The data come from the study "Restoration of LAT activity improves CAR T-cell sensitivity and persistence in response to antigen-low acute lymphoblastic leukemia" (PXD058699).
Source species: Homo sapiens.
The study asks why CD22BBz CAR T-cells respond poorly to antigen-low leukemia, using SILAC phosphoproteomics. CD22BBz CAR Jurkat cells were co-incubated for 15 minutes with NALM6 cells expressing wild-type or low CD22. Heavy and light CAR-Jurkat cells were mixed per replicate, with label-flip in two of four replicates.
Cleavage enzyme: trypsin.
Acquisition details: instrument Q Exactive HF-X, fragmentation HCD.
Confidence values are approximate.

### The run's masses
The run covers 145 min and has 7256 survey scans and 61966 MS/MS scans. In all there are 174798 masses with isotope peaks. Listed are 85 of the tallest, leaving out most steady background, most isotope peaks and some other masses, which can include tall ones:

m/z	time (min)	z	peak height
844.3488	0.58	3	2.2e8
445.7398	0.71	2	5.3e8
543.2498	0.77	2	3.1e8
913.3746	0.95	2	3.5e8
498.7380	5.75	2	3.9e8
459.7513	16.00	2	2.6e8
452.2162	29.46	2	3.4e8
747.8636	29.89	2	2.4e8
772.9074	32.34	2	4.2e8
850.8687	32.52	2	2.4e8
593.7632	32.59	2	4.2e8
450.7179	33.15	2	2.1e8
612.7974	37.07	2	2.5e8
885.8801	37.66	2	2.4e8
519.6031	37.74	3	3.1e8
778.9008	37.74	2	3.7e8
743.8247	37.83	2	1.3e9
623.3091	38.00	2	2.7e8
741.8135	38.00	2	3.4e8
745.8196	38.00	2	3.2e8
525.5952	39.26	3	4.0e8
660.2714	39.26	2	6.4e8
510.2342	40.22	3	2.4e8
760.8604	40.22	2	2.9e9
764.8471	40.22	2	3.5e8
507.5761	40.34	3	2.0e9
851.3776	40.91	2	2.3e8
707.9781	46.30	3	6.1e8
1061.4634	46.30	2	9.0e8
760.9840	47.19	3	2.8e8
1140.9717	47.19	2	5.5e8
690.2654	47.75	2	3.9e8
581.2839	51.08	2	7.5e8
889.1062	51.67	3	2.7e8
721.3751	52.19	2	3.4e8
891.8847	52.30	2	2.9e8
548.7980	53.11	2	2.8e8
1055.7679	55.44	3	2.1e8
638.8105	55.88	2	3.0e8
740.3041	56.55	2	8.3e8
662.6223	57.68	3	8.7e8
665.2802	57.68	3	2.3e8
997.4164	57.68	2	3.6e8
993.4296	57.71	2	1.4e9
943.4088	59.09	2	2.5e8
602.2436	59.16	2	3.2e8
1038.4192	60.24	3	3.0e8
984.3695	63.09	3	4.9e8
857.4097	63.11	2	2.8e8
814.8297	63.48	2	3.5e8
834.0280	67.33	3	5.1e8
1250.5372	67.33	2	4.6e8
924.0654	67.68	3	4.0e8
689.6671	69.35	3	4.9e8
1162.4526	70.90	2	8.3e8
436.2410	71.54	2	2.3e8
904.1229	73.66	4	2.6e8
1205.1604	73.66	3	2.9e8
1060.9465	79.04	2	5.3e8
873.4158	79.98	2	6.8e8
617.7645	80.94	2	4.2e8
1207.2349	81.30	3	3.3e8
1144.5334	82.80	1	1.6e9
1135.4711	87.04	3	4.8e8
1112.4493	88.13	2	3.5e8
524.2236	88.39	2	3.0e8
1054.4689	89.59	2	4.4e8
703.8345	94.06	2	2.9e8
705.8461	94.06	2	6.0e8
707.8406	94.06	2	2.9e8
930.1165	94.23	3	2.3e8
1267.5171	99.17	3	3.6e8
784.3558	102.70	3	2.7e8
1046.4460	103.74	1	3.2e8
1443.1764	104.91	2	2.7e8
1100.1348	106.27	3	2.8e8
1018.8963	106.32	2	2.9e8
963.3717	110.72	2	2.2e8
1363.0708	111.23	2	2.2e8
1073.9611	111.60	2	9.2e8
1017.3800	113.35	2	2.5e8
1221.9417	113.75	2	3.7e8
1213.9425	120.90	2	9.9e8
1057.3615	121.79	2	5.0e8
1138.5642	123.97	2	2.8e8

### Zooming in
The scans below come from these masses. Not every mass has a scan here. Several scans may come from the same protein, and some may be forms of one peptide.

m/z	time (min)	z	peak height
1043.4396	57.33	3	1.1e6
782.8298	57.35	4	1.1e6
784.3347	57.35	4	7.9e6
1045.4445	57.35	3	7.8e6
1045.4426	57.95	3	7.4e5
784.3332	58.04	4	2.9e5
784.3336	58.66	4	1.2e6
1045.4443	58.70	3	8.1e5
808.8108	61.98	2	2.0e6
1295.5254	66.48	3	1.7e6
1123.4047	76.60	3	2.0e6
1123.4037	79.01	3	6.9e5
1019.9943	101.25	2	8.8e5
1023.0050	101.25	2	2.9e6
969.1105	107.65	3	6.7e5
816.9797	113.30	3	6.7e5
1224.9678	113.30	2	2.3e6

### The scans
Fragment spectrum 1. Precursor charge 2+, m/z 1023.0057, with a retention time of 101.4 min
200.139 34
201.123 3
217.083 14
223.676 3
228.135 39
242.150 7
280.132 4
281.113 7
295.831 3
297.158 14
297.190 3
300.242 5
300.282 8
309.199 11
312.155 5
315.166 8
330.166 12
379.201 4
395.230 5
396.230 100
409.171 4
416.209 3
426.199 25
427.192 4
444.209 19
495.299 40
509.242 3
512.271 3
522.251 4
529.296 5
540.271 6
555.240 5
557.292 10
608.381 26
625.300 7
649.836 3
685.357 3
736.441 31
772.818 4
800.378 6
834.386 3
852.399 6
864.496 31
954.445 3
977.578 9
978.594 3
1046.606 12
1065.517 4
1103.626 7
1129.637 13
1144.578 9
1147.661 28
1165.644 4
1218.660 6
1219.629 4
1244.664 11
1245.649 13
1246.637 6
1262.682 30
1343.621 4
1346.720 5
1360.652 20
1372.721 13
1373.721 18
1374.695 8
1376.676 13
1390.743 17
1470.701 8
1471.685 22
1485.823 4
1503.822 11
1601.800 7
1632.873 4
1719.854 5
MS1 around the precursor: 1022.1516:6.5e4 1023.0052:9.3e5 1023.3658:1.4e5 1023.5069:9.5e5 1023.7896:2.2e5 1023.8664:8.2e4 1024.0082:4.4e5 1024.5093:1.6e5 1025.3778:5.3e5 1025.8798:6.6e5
Shortlist:
  NLSELQDTS(+79.97)LQQLVSQR(+6.02), probability 99%
Marked peaks:
m/z 200.139: a2
m/z 201.123: int LS
m/z 217.083: int SE
m/z 228.135: b2
m/z 242.150: int LQ
m/z 297.158: b3-H2O
m/z 309.199: y2
m/z 312.155: int LSE-H2O
m/z 315.166: b3
m/z 330.166: int LSE
m/z 379.201: y3-NH3
m/z 396.230: y3
m/z 426.199: b4-H2O
m/z 444.209: b4
m/z 495.299: y4
m/z 529.296: a5
m/z 540.271: b5-NH3
m/z 557.292: b5
m/z 608.381: y5
m/z 685.357: b6
m/z 736.441: y6
m/z 800.378: b7
m/z 864.496: y7
m/z 977.578: y8
m/z 1046.606: y9-H3PO4
m/z 1144.578: y9
m/z 1147.661: y10-H3PO4
m/z 1262.682: y11-H3PO4
m/z 1343.621: y11-NH3
m/z 1360.652: y11
m/z 1390.743: y12-H3PO4
m/z 1470.701: y12-H2O
m/z 1471.685: y12-NH3
m/z 1503.822: y13-H3PO4
m/z 1601.800: y13
m/z 1632.873: y14-H3PO4

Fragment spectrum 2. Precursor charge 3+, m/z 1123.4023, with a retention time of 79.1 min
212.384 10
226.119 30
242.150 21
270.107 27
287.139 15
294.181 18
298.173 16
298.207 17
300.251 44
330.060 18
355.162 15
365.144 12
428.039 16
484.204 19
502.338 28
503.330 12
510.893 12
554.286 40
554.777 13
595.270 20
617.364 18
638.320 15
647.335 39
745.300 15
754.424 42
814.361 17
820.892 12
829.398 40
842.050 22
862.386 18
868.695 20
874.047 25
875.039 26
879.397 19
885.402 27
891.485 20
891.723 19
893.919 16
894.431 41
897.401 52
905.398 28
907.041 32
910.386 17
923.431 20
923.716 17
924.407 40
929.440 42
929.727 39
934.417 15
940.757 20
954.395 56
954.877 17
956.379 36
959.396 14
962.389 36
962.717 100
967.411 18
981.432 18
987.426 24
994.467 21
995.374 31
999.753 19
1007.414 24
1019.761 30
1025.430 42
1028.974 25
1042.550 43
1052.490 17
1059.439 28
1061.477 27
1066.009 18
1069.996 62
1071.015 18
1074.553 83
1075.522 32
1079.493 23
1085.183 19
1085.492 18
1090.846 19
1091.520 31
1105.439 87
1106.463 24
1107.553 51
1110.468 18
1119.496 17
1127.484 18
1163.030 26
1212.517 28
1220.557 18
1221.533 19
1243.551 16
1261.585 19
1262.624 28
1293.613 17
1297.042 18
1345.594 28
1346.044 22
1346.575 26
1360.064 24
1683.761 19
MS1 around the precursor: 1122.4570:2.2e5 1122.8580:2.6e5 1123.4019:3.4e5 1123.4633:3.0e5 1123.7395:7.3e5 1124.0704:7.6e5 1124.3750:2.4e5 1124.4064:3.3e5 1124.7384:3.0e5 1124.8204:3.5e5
Shortlist:
  GT(+79.97)EPS(+79.97)TDGET(+79.97)S(+79.97)EAESNYSVSEHHDTILR, probability 25%
  GT(+79.97)EPST(+79.97)DGET(+79.97)S(+79.97)EAESNYSVSEHHDTILR, probability 15%
  GT(+79.97)EPS(+79.97)T(+79.97)DGETS(+79.97)EAESNYSVSEHHDTILR, probability 15%
  GTEPS(+79.97)T(+79.97)DGET(+79.97)S(+79.97)EAESNYSVSEHHDTILR, probability 15%
These differ only in where the modification sits.
Marked peaks, taking the likeliest candidate:
m/z 270.107: b3-H3PO4
m/z 502.338: y4
m/z 554.286: y9^2
m/z 617.364: y5
m/z 638.320: y11-H2O^2
m/z 647.335: y11^2
m/z 754.424: y6
m/z 820.892: y14-NH3^2
m/z 829.398: y14^2
m/z 885.402: y15-NH3^2
m/z 891.485: y7
m/z 893.919: y15^2
m/z 929.440: y16^2
m/z 1107.553: y9

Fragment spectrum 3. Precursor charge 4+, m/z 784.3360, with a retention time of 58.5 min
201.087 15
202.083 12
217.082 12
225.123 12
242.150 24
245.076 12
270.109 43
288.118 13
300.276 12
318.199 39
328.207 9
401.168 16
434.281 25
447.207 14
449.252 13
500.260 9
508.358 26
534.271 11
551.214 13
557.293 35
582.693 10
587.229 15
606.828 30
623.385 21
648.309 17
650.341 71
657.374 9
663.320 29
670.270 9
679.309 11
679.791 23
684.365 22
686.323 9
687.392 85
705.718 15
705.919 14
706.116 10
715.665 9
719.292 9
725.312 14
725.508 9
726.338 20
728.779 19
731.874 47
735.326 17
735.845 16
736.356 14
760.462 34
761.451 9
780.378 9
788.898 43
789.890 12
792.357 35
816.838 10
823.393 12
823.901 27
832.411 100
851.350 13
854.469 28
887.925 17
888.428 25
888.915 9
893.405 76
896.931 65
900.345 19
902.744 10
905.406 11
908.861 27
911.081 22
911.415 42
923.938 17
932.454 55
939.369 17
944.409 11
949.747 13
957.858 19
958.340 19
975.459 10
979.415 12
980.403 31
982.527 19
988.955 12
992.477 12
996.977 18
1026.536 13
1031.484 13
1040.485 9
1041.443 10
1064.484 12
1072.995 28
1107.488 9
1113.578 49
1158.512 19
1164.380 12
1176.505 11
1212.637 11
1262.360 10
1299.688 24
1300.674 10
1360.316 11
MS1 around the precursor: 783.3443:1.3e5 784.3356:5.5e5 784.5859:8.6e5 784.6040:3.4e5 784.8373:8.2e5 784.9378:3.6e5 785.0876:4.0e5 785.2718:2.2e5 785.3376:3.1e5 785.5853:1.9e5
Shortlist:
  GTEPST(+79.97)DGETSEAESNYSVSEHHDTILR(+6.02), probability 30%
  GTEPS(+79.97)TDGETSEAESNYSVSEHHDTILR(+6.02), probability 30%
  GTEPSTDGETS(+79.97)EAESNYSVSEHHDTILR(+6.02), probability 20%
  GT(+79.97)EPSTDGETSEAESNYSVSEHHDTILR(+6.02), probability 10%
These differ only in where the modification sits.
Marked peaks, taking the likeliest candidate:
m/z 270.109: b3-H2O
m/z 288.118: b3
m/z 449.252: y7^2
m/z 508.358: y4
m/z 557.293: y9^2
m/z 606.828: y10^2
m/z 623.385: y5
m/z 650.341: y11^2
m/z 670.270: b7-H3PO4
m/z 731.874: y12^2
m/z 780.378: y13-NH3^2
m/z 788.898: y13^2
m/z 823.901: y14-NH3^2
m/z 832.411: y14^2
m/z 887.925: y15-H2O^2
m/z 888.428: y15-NH3^2
m/z 896.931: y15^2
m/z 923.938: y16-NH3^2
m/z 932.454: y16^2
m/z 949.747: y25^3
m/z 996.977: y17^2
m/z 1026.536: y8
m/z 1031.484: y18-H2O^2
m/z 1040.485: y18^2
m/z 1113.578: y9
m/z 1212.637: y10
m/z 1299.688: y11

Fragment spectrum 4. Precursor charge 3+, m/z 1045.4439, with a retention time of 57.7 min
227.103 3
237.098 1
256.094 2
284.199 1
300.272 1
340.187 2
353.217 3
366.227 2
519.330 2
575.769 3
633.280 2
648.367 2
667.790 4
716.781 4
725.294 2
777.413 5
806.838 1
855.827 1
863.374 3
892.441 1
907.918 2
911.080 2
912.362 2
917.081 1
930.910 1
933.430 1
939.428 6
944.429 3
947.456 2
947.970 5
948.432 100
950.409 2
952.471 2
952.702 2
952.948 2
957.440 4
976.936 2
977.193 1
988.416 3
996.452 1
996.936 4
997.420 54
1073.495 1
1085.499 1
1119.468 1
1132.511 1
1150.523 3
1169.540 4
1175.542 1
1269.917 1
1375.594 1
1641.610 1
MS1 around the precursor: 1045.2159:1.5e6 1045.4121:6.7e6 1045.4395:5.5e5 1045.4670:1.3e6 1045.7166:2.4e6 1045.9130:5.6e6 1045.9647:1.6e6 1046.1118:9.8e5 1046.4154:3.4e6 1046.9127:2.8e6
Shortlist:
  GTEPSTDGETSEAESNYSVS(+79.97)EHHDTILR(+6.02), probability 10%
  GTEPS(+79.97)TDGETSEAESNYSVSEHHDTILR(+6.02), probability 10%
  GTEPSTDGETSEAESNYSVSEHHDT(+79.97)ILR(+6.02), probability 10%
  GTEPSTDGETSEAESNYS(+79.97)VSEHHDTILR(+6.02), probability 5%
These differ only in where the modification sits.
Marked peaks, taking the likeliest candidate:
m/z 863.374: y14-H2O^2
m/z 1175.542: y9-H2O
m/z 1375.594: y24^2

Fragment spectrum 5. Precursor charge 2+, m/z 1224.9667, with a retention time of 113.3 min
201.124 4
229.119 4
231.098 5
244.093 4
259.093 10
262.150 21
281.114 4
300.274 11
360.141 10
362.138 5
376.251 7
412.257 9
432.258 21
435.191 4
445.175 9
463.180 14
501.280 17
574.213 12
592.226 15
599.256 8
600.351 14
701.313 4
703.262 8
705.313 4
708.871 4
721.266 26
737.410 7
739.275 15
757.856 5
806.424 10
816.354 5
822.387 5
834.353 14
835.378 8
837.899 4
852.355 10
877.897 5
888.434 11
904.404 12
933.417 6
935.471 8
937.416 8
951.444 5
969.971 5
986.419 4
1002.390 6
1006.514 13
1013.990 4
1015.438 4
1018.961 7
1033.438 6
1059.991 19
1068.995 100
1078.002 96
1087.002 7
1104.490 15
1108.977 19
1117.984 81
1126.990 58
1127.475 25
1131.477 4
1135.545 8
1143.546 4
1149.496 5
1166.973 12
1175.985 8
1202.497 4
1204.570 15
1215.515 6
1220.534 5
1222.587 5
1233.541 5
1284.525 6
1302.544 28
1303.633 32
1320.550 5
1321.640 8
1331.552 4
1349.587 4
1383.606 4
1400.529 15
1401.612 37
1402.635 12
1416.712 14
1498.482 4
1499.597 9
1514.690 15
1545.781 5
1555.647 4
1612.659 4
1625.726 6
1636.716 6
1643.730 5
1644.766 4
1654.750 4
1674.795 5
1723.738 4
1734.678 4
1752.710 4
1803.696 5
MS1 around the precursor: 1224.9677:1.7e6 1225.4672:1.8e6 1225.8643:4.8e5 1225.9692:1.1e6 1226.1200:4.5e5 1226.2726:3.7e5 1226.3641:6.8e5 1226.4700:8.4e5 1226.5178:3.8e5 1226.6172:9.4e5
Shortlist:
  ESYTEEIVS(+79.97)EAES(+79.97)HVS(+79.97)GISR, probability 98%
Marked peaks:
m/z 262.150: y2
m/z 360.141: int TEE
m/z 362.138: b3-H2O
m/z 432.258: y4
m/z 463.180: b4-H2O
m/z 501.280: y5-H3PO4
m/z 592.226: b5-H2O
m/z 599.256: y5
m/z 600.351: y6-H3PO4
m/z 721.266: b6-H2O
m/z 737.410: y7-H3PO4
m/z 739.275: b6
m/z 834.353: b7-H2O
m/z 835.378: y7
m/z 852.355: b7
m/z 904.404: y8-H3PO4
m/z 933.417: b8-H2O
m/z 951.444: b8
m/z 986.419: y17-H3PO4^2
m/z 1002.390: y8
m/z 1033.438: y9-H3PO4
m/z 1104.490: y10-H3PO4
m/z 1149.496: b10-H3PO4
m/z 1175.985: precursor-H3PO4^2
m/z 1220.534: b11-H3PO4
m/z 1233.541: y11-H3PO4
m/z 1349.587: b12-H3PO4
m/z 1400.529: y12-H3PO4
m/z 1498.482: y12
m/z 1499.597: y13-H3PO4
m/z 1612.659: y14-H3PO4
m/z 1752.710: b15-H3PO4

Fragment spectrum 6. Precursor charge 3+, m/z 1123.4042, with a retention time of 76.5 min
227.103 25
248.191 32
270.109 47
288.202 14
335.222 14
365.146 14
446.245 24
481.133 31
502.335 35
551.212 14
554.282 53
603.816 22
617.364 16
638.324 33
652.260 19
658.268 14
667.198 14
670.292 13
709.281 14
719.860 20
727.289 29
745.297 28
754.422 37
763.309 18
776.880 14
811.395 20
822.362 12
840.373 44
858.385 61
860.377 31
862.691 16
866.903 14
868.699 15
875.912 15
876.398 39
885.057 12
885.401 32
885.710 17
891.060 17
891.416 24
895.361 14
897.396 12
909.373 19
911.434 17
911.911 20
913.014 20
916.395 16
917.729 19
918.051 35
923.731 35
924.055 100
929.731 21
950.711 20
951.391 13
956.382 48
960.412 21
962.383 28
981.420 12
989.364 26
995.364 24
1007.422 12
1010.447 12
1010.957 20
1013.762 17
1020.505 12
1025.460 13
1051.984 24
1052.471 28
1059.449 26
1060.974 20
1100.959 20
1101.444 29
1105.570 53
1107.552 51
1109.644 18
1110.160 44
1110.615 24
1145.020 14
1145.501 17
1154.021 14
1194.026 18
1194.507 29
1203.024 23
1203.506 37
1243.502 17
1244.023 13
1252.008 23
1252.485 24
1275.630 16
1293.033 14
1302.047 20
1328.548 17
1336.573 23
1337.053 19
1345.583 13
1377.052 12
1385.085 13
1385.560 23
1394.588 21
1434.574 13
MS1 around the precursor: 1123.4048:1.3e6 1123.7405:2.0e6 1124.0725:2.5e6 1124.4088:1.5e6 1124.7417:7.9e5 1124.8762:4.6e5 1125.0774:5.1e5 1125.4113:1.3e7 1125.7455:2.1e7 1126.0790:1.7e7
Shortlist:
  GT(+79.97)EPSTDGETS(+79.97)EAES(+79.97)NYS(+79.97)VSEHHDTILR, probability 30%
  GTEPS(+79.97)TDGETS(+79.97)EAES(+79.97)NYS(+79.97)VSEHHDTILR, probability 20%
  GT(+79.97)EPSTDGET(+79.97)SEAES(+79.97)NYS(+79.97)VSEHHDTILR, probability 15%
  GTEPST(+79.97)DGETS(+79.97)EAES(+79.97)NYS(+79.97)VSEHHDTILR, probability 10%
These differ only in where the modification sits.
Marked peaks, taking the likeliest candidate:
m/z 270.109: b3-H3PO4
m/z 288.202: y2
m/z 446.245: y7^2
m/z 502.335: y4
m/z 554.282: y9^2
m/z 603.816: y10^2
m/z 617.364: y5
m/z 638.324: y11-H3PO4^2
m/z 719.860: y12-H3PO4^2
m/z 727.289: b8-H3PO4
m/z 754.422: y6
m/z 776.880: y13-H3PO4^2
m/z 860.377: y14-H3PO4^2
m/z 909.373: y14^2
m/z 960.412: y16-H3PO4^2
m/z 1107.552: y9
m/z 1252.008: y21-H3PO4^2
m/z 1275.630: y11-H3PO4

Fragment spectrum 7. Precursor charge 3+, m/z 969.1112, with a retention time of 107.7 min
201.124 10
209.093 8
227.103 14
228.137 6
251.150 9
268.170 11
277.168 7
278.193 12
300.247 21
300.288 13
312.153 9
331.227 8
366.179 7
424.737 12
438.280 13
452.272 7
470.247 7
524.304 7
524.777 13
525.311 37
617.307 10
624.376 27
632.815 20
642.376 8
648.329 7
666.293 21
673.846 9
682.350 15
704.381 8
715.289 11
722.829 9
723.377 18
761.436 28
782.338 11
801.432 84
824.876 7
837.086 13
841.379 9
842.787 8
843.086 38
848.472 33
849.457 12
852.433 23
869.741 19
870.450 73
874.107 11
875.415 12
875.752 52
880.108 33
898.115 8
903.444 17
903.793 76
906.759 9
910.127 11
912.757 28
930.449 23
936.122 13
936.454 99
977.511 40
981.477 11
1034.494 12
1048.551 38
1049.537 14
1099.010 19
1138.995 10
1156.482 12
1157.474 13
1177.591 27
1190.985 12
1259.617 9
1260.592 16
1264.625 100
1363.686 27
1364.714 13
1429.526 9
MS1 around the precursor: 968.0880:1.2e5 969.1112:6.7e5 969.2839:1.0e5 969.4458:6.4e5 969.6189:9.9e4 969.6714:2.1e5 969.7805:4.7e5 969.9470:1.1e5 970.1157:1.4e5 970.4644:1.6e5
Shortlist:
  VTPT(+79.97)K(+4.03)ES(+79.97)YTEEIVSEAESHVSGISR(+6.02), probability 40%
  VT(+79.97)PTK(+4.03)ES(+79.97)YTEEIVSEAESHVSGISR(+6.02), probability 20%
  VTPT(+79.97)K(+4.03)ESYT(+79.97)EEIVSEAESHVSGISR(+6.02), probability 20%
  VT(+79.97)PTK(+4.03)ESYT(+79.97)EEIVSEAESHVSGISR(+6.02), probability 10%
These differ only in where the modification sits.
Marked peaks, taking the likeliest candidate:
m/z 201.124: b2
m/z 268.170: y2
m/z 424.737: y8^2
m/z 438.280: y4
m/z 524.777: y10^2
m/z 525.311: y5
m/z 624.376: y6
m/z 632.815: y12^2
m/z 642.376: b6-H3PO4
m/z 666.293: b11-H3PO4^2
m/z 673.846: y13-NH3^2
m/z 682.350: y13^2
m/z 715.289: b11^2
m/z 722.829: b12-H3PO4^2
m/z 761.436: y7
m/z 848.472: y8
m/z 936.454: precursor-H3PO4^3
m/z 977.511: y9
m/z 1034.494: y19-H3PO4^2
m/z 1048.551: y10
m/z 1099.010: y20-H3PO4^2
m/z 1138.995: y20-H2O^2
m/z 1177.591: y11
m/z 1264.625: y12
m/z 1363.686: y13
m/z 1429.526: b11

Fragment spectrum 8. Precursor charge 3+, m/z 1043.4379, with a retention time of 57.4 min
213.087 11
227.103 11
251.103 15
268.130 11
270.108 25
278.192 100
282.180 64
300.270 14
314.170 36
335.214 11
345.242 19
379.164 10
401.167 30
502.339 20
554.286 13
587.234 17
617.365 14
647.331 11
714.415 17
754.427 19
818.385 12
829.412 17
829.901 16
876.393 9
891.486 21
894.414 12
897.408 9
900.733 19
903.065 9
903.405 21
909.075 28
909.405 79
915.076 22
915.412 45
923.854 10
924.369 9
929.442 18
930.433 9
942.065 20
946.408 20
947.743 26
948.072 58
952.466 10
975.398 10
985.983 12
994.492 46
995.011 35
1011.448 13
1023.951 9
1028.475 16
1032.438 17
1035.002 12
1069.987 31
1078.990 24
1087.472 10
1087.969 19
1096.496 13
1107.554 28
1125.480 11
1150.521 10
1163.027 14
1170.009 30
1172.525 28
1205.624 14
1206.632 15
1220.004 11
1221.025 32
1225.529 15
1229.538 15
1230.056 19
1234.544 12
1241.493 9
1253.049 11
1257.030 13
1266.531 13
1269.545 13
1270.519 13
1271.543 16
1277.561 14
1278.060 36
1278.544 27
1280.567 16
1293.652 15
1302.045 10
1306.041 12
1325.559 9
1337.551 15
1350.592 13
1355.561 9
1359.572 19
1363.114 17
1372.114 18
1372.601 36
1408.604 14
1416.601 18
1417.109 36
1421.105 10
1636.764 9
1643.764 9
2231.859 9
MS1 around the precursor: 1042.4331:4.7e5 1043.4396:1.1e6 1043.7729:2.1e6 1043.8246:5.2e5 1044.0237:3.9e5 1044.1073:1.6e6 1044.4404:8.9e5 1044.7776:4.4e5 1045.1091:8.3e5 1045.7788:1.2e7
Shortlist:
  GTEPSTDGETS(+79.97)EAESNYSVSEHHDTILR, probability 98%
Marked peaks:
m/z 270.108: b3-H2O
m/z 502.339: y4
m/z 554.286: y9^2
m/z 617.365: y5
m/z 647.331: y11^2
m/z 754.427: y6
m/z 829.412: y14^2
m/z 891.486: y7
m/z 929.442: y16^2
m/z 947.743: y25^3
m/z 948.072: y25^3 M+1
m/z 975.398: b10
m/z 1028.475: y18-H3PO4^2
m/z 1107.554: y9
m/z 1206.632: y10
m/z 1221.025: y21^2
m/z 1229.538: y22-H3PO4^2
m/z 1269.545: y22-H2O^2
m/z 1278.544: y22^2
m/z 1293.652: y11
m/z 1372.114: y25-H3PO4^2
m/z 1421.105: y25^2

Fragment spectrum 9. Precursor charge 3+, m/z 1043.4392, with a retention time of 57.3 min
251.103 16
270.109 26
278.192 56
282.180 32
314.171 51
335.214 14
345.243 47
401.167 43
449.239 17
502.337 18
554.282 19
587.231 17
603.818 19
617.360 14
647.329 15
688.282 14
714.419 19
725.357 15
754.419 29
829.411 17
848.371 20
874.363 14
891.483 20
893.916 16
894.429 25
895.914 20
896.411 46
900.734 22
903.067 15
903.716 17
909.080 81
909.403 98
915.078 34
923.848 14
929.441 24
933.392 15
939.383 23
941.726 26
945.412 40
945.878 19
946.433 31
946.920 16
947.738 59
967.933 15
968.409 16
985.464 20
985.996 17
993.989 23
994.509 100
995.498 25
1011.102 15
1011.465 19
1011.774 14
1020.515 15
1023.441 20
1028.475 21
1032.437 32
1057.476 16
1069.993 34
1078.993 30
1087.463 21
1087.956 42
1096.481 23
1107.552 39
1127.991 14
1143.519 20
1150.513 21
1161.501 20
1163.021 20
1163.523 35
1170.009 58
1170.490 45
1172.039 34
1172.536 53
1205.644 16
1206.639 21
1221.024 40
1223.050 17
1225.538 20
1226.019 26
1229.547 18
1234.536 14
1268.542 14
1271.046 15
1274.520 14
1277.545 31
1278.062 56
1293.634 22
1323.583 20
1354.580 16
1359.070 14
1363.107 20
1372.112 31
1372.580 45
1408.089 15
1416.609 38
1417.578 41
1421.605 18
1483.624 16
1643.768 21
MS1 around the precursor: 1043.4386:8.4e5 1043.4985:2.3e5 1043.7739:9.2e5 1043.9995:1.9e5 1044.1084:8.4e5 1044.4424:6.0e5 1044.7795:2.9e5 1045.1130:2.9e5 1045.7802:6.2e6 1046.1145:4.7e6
Same precursor as scan 8 and at about the same time. The peaks in common include scan 8's y9^2, y10, y11, y11^2, y14^2, y16^2, y21^2 and y25^3.
Shortlist:
  GTEPSTDGETS(+79.97)EAESNYSVSEHHDTILR, probability 95%
Marked peaks:
m/z 270.109: b3-H2O
m/z 401.167: int PSTD
m/z 502.337: y4
m/z 554.282: y9^2
m/z 587.231: int PSTDGE
m/z 603.818: y10^2
m/z 617.360: y5
m/z 647.329: y11^2
m/z 688.282: b7
m/z 754.419: y6
m/z 829.411: y14^2
m/z 891.483: y7
m/z 893.916: y15^2
m/z 929.441: y16^2
m/z 947.738: y25^3
m/z 985.464: y17-NH3^2
m/z 1020.515: y8
m/z 1028.475: y18-H3PO4^2
m/z 1078.993: y19-H3PO4^2
m/z 1107.552: y9
m/z 1127.991: y19^2
m/z 1143.519: y20-H3PO4^2
m/z 1172.039: y21-H3PO4^2
m/z 1172.536: y21-H3PO4^2 M+1
m/z 1206.639: y10
m/z 1221.024: y21^2
m/z 1229.547: y22-H3PO4^2
m/z 1293.634: y11
m/z 1323.583: y24-H3PO4^2
m/z 1372.112: y25-H3PO4^2
m/z 1372.580: y24^2

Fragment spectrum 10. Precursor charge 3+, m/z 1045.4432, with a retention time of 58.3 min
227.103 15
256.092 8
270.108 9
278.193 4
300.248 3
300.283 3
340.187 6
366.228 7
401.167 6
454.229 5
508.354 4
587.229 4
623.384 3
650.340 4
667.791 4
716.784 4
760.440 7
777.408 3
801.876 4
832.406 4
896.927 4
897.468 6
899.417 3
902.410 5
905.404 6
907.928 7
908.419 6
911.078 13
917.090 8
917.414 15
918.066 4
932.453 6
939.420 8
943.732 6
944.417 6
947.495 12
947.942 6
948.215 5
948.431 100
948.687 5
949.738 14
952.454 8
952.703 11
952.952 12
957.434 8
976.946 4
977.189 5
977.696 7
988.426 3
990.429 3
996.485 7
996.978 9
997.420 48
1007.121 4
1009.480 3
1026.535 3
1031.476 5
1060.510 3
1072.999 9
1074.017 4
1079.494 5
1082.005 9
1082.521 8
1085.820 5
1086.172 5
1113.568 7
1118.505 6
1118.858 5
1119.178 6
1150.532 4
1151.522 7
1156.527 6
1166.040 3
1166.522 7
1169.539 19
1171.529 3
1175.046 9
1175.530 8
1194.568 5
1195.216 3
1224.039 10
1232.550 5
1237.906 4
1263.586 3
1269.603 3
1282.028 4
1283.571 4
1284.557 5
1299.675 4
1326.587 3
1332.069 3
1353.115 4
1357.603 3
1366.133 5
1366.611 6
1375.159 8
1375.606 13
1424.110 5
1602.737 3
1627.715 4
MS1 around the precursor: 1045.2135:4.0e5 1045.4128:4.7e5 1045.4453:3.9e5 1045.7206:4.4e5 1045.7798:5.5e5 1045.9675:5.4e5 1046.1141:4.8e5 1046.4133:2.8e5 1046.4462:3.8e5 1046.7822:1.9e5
Relative to scan 9, the neutral mass is about 6.01 Da heavier. Moved by the same mass: scan 9's y4 to 508.354, y5 to 623.384, y6 to 760.440, y8 to 1026.535, y9 to 1113.568.
Shortlist:
  GTEPSTDGETS(+79.97)EAESNYSVSEHHDTILR(+6.02), probability 95%
  GTEPSTDGET(+79.97)SEAESNYSVSEHHDTILR(+6.02), probability 5%
These differ only in where the modification sits.
Marked peaks, taking the likeliest candidate:
m/z 270.108: b3-H2O
m/z 508.354: y4
m/z 623.384: y5
m/z 650.340: y11^2
m/z 760.440: y6
m/z 832.406: y14^2
m/z 896.927: y15^2
m/z 932.453: y16^2
m/z 949.738: y25^3
m/z 996.978: y17^2
m/z 1026.535: y8
m/z 1031.476: y18-H3PO4^2
m/z 1082.005: y19-H3PO4^2
m/z 1113.568: y9
m/z 1175.046: y21-H3PO4^2
m/z 1224.039: y21^2
m/z 1232.550: y22-H3PO4^2
m/z 1299.675: y11
m/z 1326.587: y24-H3PO4^2
m/z 1332.069: y23^2
m/z 1375.606: y24^2
m/z 1424.110: y25^2

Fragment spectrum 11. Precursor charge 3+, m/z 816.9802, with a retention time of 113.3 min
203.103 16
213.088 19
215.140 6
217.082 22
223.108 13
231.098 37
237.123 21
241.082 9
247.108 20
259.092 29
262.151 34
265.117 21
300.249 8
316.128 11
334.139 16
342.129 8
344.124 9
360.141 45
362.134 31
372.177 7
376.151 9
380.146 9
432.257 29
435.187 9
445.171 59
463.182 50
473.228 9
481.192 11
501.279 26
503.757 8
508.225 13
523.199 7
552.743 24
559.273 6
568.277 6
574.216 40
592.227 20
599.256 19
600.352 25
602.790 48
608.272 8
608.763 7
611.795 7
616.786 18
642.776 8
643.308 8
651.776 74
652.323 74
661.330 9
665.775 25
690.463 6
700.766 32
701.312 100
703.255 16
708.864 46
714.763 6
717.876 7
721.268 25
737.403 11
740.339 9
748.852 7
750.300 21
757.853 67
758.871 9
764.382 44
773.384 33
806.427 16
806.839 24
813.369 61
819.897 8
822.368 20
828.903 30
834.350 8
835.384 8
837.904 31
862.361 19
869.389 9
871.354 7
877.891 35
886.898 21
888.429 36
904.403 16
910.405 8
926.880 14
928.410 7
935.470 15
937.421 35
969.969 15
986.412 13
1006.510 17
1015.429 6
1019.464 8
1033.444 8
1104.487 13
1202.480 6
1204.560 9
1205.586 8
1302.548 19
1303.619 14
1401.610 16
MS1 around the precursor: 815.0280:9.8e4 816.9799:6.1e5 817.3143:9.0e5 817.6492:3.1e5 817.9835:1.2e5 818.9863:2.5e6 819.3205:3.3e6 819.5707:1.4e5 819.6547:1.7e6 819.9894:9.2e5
The same neutral mass as scan 5, at another charge and at about the same time. Shared peaks include that scan's y2, y4, y5 and y7.
Shortlist:
  ESYTEEIVS(+79.97)EAES(+79.97)HVS(+79.97)GISR, probability 98%
Marked peaks:
m/z 217.082: b2
m/z 262.151: y2
m/z 342.129: int TEE-H2O
m/z 360.141: int TEE
m/z 362.134: b3-H2O
m/z 372.177: int EEI
m/z 380.146: b3
m/z 432.257: y4
m/z 463.182: b4-H2O
m/z 473.228: int TEEI
m/z 481.192: b4
m/z 501.279: y5-H3PO4
m/z 552.743: y10-H3PO4^2
m/z 592.227: b5-H2O
m/z 599.256: y5
m/z 600.352: y6-H3PO4
m/z 700.766: y12-H3PO4^2
m/z 721.268: b6-H2O
m/z 737.403: y7-H3PO4
m/z 750.300: y13-H3PO4^2
m/z 806.839: y14-H3PO4^2
m/z 834.350: b7-H2O
m/z 835.384: y7
m/z 904.403: y8-H3PO4
m/z 986.412: y17-H3PO4^2
m/z 1033.444: y9-H3PO4
m/z 1104.487: y10-H3PO4

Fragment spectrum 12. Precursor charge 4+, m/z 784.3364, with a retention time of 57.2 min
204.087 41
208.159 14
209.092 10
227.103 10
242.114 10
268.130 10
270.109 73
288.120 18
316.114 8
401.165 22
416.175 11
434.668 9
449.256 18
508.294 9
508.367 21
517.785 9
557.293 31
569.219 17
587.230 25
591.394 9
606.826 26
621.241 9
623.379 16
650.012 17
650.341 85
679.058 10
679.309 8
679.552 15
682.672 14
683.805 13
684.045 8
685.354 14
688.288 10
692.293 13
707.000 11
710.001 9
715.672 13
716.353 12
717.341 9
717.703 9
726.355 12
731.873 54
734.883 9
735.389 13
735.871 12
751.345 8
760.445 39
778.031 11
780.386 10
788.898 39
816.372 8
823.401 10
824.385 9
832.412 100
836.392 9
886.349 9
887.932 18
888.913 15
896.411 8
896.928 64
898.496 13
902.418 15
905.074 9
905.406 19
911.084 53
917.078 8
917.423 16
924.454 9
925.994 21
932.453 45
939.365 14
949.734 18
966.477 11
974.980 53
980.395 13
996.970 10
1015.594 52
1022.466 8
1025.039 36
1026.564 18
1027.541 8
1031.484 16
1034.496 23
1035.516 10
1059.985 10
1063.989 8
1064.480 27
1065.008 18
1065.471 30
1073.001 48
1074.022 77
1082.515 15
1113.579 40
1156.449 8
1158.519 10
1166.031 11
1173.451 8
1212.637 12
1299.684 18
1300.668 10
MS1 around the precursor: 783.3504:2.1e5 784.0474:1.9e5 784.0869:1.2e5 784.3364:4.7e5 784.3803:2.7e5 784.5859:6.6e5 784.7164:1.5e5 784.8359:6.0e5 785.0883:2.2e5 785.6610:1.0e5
The same neutral mass as scan 10, at another charge. The peaks in common include scan 10's y9, y11, y11^2, y14^2, y15^2, y16^2, y17^2 and y25^3.
Shortlist:
  GTEPSTDGETS(+79.97)EAESNYSVSEHHDTILR(+6.02), probability 75%
  GTEPSTDGET(+79.97)SEAESNYSVSEHHDTILR(+6.02), probability 5%
  GTEPS(+79.97)TDGETSEAESNYSVSEHHDTILR(+6.02), probability 5%
  GTEPST(+79.97)DGETSEAESNYSVSEHHDTILR(+6.02), probability 5%
These differ only in where the modification sits.
Marked peaks, taking the likeliest candidate:
m/z 270.109: b3-H2O
m/z 288.120: b3
m/z 401.165: int PSTD
m/z 449.256: y7^2
m/z 557.293: y9^2
m/z 587.230: int PSTDGE
m/z 606.826: y10^2
m/z 623.379: y5
m/z 650.341: y11^2
m/z 688.288: b7
m/z 731.873: y12^2
m/z 760.445: y6
m/z 780.386: y13-NH3^2
m/z 788.898: y13^2
m/z 823.401: y14-H2O^2
m/z 832.412: y14^2
m/z 887.932: y15-H2O^2
m/z 896.928: y15^2
m/z 932.453: y16^2
m/z 949.734: y25^3
m/z 996.970: y17^2
m/z 1031.484: y18-H3PO4^2
m/z 1113.579: y9
m/z 1173.451: b12-H3PO4
m/z 1212.637: y10
m/z 1299.684: y11

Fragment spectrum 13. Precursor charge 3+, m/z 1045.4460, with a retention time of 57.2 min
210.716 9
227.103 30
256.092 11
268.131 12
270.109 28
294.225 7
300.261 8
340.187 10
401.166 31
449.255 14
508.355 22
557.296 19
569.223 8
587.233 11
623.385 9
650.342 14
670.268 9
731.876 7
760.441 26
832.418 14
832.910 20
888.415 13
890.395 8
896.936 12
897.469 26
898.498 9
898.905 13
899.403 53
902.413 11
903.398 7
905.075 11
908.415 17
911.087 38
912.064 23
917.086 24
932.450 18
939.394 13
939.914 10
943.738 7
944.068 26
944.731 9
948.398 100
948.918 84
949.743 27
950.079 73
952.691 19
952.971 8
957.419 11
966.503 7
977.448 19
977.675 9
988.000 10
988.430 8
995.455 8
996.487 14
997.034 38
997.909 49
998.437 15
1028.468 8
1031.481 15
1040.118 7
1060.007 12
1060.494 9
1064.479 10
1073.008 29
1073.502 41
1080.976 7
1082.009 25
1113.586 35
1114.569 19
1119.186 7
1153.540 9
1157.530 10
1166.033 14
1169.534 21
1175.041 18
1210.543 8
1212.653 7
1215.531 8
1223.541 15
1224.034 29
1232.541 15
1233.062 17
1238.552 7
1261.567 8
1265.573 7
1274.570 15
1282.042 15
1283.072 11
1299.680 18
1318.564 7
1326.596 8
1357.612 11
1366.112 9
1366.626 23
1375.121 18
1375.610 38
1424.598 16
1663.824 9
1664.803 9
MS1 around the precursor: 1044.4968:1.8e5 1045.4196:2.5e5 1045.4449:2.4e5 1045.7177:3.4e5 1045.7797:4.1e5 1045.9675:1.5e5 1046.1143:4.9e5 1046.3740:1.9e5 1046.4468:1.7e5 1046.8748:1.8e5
Same precursor as scan 10. The peaks in common include that scan's y9, y11, y11^2, y14^2, y15^2, y16^2, y21^2 and y25^3.
Shortlist:
  GTEPSTDGETS(+79.97)EAESNYSVSEHHDTILR(+6.02), probability 90%
  GTEPSTDGET(+79.97)SEAESNYSVSEHHDTILR(+6.02), probability 5%
These differ only in where the modification sits.
Marked peaks, taking the likeliest candidate:
m/z 270.109: b3-H2O
m/z 294.225: y2
m/z 401.166: int PSTD
m/z 449.255: y7^2
m/z 508.355: y4
m/z 557.296: y9^2
m/z 587.233: int PSTDGE
m/z 623.385: y5
m/z 650.342: y11^2
m/z 670.268: b7-H2O
m/z 731.876: y12^2
m/z 760.441: y6
m/z 832.418: y14^2
m/z 888.415: y15-NH3^2
m/z 896.936: y15^2
m/z 932.450: y16^2
m/z 949.743: y25^3
m/z 950.079: y25^3 M+1
m/z 1031.481: y18-H3PO4^2
m/z 1082.009: y19-H3PO4^2
m/z 1113.586: y9
m/z 1175.041: y21-H3PO4^2
m/z 1212.653: y10
m/z 1215.531: y21-NH3^2
m/z 1224.034: y21^2
m/z 1232.541: y22-H3PO4^2
m/z 1283.072: y23-H3PO4^2
m/z 1299.680: y11
m/z 1326.596: y24-H3PO4^2
m/z 1375.121: y25-H3PO4^2
m/z 1663.824: y14

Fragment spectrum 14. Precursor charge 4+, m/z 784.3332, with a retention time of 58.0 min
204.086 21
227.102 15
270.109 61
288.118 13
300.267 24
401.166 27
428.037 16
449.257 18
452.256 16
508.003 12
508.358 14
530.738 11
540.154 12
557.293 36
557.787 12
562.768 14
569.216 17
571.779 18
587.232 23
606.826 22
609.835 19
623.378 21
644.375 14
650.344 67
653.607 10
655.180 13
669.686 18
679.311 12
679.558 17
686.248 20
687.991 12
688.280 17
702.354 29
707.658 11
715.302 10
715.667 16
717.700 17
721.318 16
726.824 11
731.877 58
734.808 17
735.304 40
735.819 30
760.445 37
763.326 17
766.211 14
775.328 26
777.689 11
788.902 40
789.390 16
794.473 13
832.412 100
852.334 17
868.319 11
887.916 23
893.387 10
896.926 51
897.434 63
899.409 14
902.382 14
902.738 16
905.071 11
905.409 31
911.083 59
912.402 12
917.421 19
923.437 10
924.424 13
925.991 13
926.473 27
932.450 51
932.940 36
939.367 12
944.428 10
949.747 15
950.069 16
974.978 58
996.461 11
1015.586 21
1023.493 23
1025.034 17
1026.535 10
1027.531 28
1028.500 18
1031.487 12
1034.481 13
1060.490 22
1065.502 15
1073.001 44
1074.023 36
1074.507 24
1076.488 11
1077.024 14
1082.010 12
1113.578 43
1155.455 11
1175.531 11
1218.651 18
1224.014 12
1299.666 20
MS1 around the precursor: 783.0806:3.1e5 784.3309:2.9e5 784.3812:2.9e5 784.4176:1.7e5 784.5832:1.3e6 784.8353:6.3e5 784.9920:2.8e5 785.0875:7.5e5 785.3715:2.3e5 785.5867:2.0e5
The same neutral mass as scan 10, in a different charge state and at about the same time. Recurring here: that scan's y9, y11, y11^2, y14^2, y15^2, y16^2, y21^2 and y25^3.
Shortlist:
  GTEPSTDGETS(+79.97)EAESNYSVSEHHDTILR(+6.02), probability 80%
  GTEPSTDGET(+79.97)SEAESNYSVSEHHDTILR(+6.02), probability 15%
These differ only in where the modification sits.
Marked peaks, taking the likeliest candidate:
m/z 270.109: b3-H2O
m/z 288.118: b3
m/z 401.166: int PSTD
m/z 449.257: y7^2
m/z 508.358: y4
m/z 557.293: y9^2
m/z 587.232: int PSTDGE
m/z 606.826: y10^2
m/z 623.378: y5
m/z 650.344: y11^2
m/z 688.280: b7
m/z 731.877: y12^2
m/z 760.445: y6
m/z 788.902: y13^2
m/z 832.412: y14^2
m/z 887.916: y15-H2O^2
m/z 896.926: y15^2
m/z 897.434: y15^2 M+1
m/z 923.437: y16-H2O^2
m/z 932.450: y16^2
m/z 949.747: y25^3
m/z 1026.535: y8
m/z 1031.487: y18-H3PO4^2
m/z 1082.010: y19-H3PO4^2
m/z 1113.578: y9
m/z 1224.014: y21^2
m/z 1299.666: y11

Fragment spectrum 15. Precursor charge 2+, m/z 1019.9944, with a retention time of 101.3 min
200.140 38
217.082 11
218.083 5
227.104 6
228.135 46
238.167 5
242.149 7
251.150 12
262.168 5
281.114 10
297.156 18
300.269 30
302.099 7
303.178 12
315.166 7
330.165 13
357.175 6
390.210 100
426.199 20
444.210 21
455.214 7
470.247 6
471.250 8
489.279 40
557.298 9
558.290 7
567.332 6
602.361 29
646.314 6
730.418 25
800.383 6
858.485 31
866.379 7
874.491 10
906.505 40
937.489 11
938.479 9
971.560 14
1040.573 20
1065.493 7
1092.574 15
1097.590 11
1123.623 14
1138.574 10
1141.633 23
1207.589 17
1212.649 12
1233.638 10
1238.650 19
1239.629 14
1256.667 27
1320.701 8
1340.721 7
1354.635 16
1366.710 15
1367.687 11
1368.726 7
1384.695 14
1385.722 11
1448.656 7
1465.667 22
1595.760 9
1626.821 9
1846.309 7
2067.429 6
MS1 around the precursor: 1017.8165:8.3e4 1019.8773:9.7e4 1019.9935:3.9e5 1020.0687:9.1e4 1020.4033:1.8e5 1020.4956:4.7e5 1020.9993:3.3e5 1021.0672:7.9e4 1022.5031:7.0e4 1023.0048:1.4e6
Compared with scan 1, this peptide measures about 6.02 Da lighter. Recurring here: that scan's b2, b3, b4, b5 and b7. Shifted by that mass: scan 1's y2 to 303.178, y3 to 390.210, y4 to 489.279, y5 to 602.361, y6 to 730.418.
Shortlist:
  NLSELQDTS(+79.97)LQQLVSQR, probability 98%
Marked peaks:
m/z 200.140: a2
m/z 217.082: int SE
m/z 228.135: b2
m/z 242.149: int LQ
m/z 297.156: b3-H2O
m/z 303.178: y2
m/z 315.166: b3
m/z 330.165: int LSE
m/z 357.175: int LQD
m/z 390.210: y3
m/z 426.199: b4-H2O
m/z 444.210: b4
m/z 489.279: y4
m/z 557.298: b5
m/z 602.361: y5
m/z 730.418: y6
m/z 800.383: b7
m/z 858.485: y7
m/z 971.560: y8
m/z 1040.573: y9-H3PO4
m/z 1138.574: y9
m/z 1141.633: y10-H3PO4
m/z 1239.629: y10
m/z 1256.667: y11-H3PO4
m/z 1354.635: y11
m/z 1384.695: y12-H3PO4
m/z 1465.667: y12-NH3
m/z 1595.760: y13
m/z 1626.821: y14-H3PO4

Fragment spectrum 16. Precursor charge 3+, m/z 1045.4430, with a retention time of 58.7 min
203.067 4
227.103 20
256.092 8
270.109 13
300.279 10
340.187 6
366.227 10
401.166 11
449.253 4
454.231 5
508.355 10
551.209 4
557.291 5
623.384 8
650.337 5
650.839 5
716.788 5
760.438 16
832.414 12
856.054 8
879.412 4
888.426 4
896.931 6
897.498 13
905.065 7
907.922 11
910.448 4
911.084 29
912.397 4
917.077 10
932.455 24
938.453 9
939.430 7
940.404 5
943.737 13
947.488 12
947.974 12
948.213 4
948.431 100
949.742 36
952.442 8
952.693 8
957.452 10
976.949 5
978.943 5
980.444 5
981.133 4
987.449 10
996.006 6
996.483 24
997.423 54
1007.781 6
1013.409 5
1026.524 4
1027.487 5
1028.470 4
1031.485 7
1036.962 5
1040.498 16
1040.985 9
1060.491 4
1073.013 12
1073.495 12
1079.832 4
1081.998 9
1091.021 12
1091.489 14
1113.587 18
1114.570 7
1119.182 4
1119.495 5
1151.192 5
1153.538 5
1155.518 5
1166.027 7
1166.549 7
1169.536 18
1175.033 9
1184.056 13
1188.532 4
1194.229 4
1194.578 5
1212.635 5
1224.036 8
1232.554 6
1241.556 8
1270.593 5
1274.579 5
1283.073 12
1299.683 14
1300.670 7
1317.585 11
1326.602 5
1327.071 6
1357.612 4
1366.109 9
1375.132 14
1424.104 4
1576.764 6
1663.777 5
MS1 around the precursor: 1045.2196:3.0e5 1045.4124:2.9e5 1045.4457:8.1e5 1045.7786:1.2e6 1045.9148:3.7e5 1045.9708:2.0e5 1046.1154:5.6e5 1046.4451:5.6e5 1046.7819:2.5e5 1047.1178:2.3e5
Shortlist:
  GTEPSTDGETS(+79.97)EAESNYSVSEHHDTILR(+6.02), probability 45%
  GTEPST(+79.97)DGETSEAESNYSVSEHHDTILR(+6.02), probability 25%
  GTEPSTDGET(+79.97)SEAESNYSVSEHHDTILR(+6.02), probability 15%
  GTEPS(+79.97)TDGETSEAESNYSVSEHHDTILR(+6.02), probability 5%
These differ only in where the modification sits.
Marked peaks, taking the likeliest candidate:
m/z 270.109: b3-H2O
m/z 401.166: int PSTD
m/z 449.253: y7^2
m/z 508.355: y4
m/z 557.291: y9^2
m/z 623.384: y5
m/z 650.337: y11^2
m/z 650.839: y11^2 M+1
m/z 760.438: y6
m/z 832.414: y14^2
m/z 888.426: y15-NH3^2
m/z 896.931: y15^2
m/z 897.498: y7
m/z 932.455: y16^2
m/z 949.742: y25^3
m/z 1026.524: y8
m/z 1031.485: y18-H3PO4^2
m/z 1081.998: y19-H3PO4^2
m/z 1113.587: y9
m/z 1175.033: y21-H3PO4^2
m/z 1212.635: y10
m/z 1224.036: y21^2
m/z 1232.554: y22-H3PO4^2
m/z 1283.073: y23-H3PO4^2
m/z 1299.683: y11
m/z 1326.602: y24-H3PO4^2
m/z 1375.132: y25-H3PO4^2
m/z 1424.104: y25^2
m/z 1576.764: y13

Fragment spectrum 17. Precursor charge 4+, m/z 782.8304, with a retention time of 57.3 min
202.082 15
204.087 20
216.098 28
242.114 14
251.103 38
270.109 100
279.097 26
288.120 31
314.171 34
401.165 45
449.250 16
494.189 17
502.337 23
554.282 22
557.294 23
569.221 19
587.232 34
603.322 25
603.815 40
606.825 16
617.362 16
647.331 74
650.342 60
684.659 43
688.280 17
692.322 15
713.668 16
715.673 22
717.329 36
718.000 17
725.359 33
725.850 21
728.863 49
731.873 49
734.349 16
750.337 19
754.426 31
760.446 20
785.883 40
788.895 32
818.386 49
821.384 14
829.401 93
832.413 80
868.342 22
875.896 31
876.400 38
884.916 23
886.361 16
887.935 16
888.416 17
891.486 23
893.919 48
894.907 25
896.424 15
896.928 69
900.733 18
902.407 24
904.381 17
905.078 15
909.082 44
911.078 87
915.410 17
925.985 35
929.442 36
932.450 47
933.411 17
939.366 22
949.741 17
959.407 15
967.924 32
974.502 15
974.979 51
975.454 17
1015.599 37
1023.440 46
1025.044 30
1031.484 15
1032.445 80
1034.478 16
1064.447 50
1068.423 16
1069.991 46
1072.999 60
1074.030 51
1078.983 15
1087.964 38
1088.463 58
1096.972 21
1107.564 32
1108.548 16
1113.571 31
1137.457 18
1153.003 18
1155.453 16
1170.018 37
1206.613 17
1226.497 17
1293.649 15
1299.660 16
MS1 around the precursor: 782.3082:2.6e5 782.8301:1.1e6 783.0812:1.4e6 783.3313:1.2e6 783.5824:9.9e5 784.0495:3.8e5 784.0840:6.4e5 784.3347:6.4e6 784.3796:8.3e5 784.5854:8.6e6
Shortlist:
  GTEPSTDGETS(+79.97)EAESNYSVSEHHDTILR, probability 45%
  GTEPSTDGET(+79.97)SEAESNYSVSEHHDTILR, probability 40%
  GTEPS(+79.97)TDGETSEAESNYSVSEHHDTILR, probability 5%
  GTEPST(+79.97)DGETSEAESNYSVSEHHDTILR, probability 5%
These differ only in where the modification sits.
Marked peaks, taking the likeliest candidate:
m/z 270.109: b3-H2O
m/z 288.120: b3
m/z 401.165: int PSTD
m/z 494.189: int ESNY
m/z 502.337: y4
m/z 554.282: y9^2
m/z 587.232: int PSTDGE
m/z 603.815: y10^2
m/z 617.362: y5
m/z 647.331: y11^2
m/z 688.280: b7
m/z 728.863: y12^2
m/z 754.426: y6
m/z 785.883: y13^2
m/z 829.401: y14^2
m/z 884.916: y15-H2O^2
m/z 886.361: y23^3
m/z 891.486: y7
m/z 893.919: y15^2
m/z 929.442: y16^2
m/z 1078.983: y19-H3PO4^2
m/z 1107.564: y9
m/z 1206.613: y10
m/z 1293.649: y11

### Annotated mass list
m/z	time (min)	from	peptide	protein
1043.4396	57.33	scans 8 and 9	GTEPSTDGETS(+79.97)EAESNYSVSEHHDTILR	DNTTIP2
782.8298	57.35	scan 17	GTEPSTDGETS(+79.97)EAESNYSVSEHHDTILR (site uncertain)	DNTTIP2
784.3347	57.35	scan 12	GTEPSTDGETS(+79.97)EAESNYSVSEHHDTILR(+6.02) (site uncertain)	DNTTIP2
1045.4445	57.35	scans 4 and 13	GTEPSTDGETS(+79.97)EAESNYSVSEHHDTILR(+6.02) (site uncertain)	DNTTIP2
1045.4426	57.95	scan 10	GTEPSTDGETS(+79.97)EAESNYSVSEHHDTILR(+6.02) (site uncertain)	DNTTIP2
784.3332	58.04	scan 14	GTEPSTDGETS(+79.97)EAESNYSVSEHHDTILR(+6.02) (site uncertain)	DNTTIP2
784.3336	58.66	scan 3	GTEPST(+79.97)DGETSEAESNYSVSEHHDTILR(+6.02) (site uncertain)	DNTTIP2
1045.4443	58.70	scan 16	GTEPSTDGETS(+79.97)EAESNYSVSEHHDTILR(+6.02) (site uncertain)	DNTTIP2
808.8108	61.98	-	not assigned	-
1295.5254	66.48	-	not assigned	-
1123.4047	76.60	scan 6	GT(+79.97)EPSTDGETS(+79.97)EAES(+79.97)NYS(+79.97)VSEHHDTILR (only a guess)	DNTTIP2, if the peptide is right
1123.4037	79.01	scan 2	GT(+79.97)EPS(+79.97)TDGET(+79.97)S(+79.97)EAESNYSVSEHHDTILR (only a guess)	DNTTIP2, if the peptide is right
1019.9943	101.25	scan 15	NLSELQDTS(+79.97)LQQLVSQR	DNTTIP2
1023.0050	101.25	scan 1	NLSELQDTS(+79.97)LQQLVSQR(+6.02)	DNTTIP2
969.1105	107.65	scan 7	VTPT(+79.97)K(+4.03)ES(+79.97)YTEEIVSEAESHVSGISR(+6.02) (site uncertain)	DNTTIP2
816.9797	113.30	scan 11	ESYTEEIVS(+79.97)EAES(+79.97)HVS(+79.97)GISR	DNTTIP2
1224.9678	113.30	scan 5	ESYTEEIVS(+79.97)EAES(+79.97)HVS(+79.97)GISR	DNTTIP2

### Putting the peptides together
- Scans 1, 3, 5, 7, 8, 9, 10, 11, 12, 13, 14, 15, 16 and 17: 4 peptides of Deoxynucleotidyltransferase terminal-interacting protein 2 (DNTTIP2, Q5QJE6). These scans cover residues 78-105, 128-152 and 322-338 of its 756 residues. Scans 2, 4 and 6 may belong here too.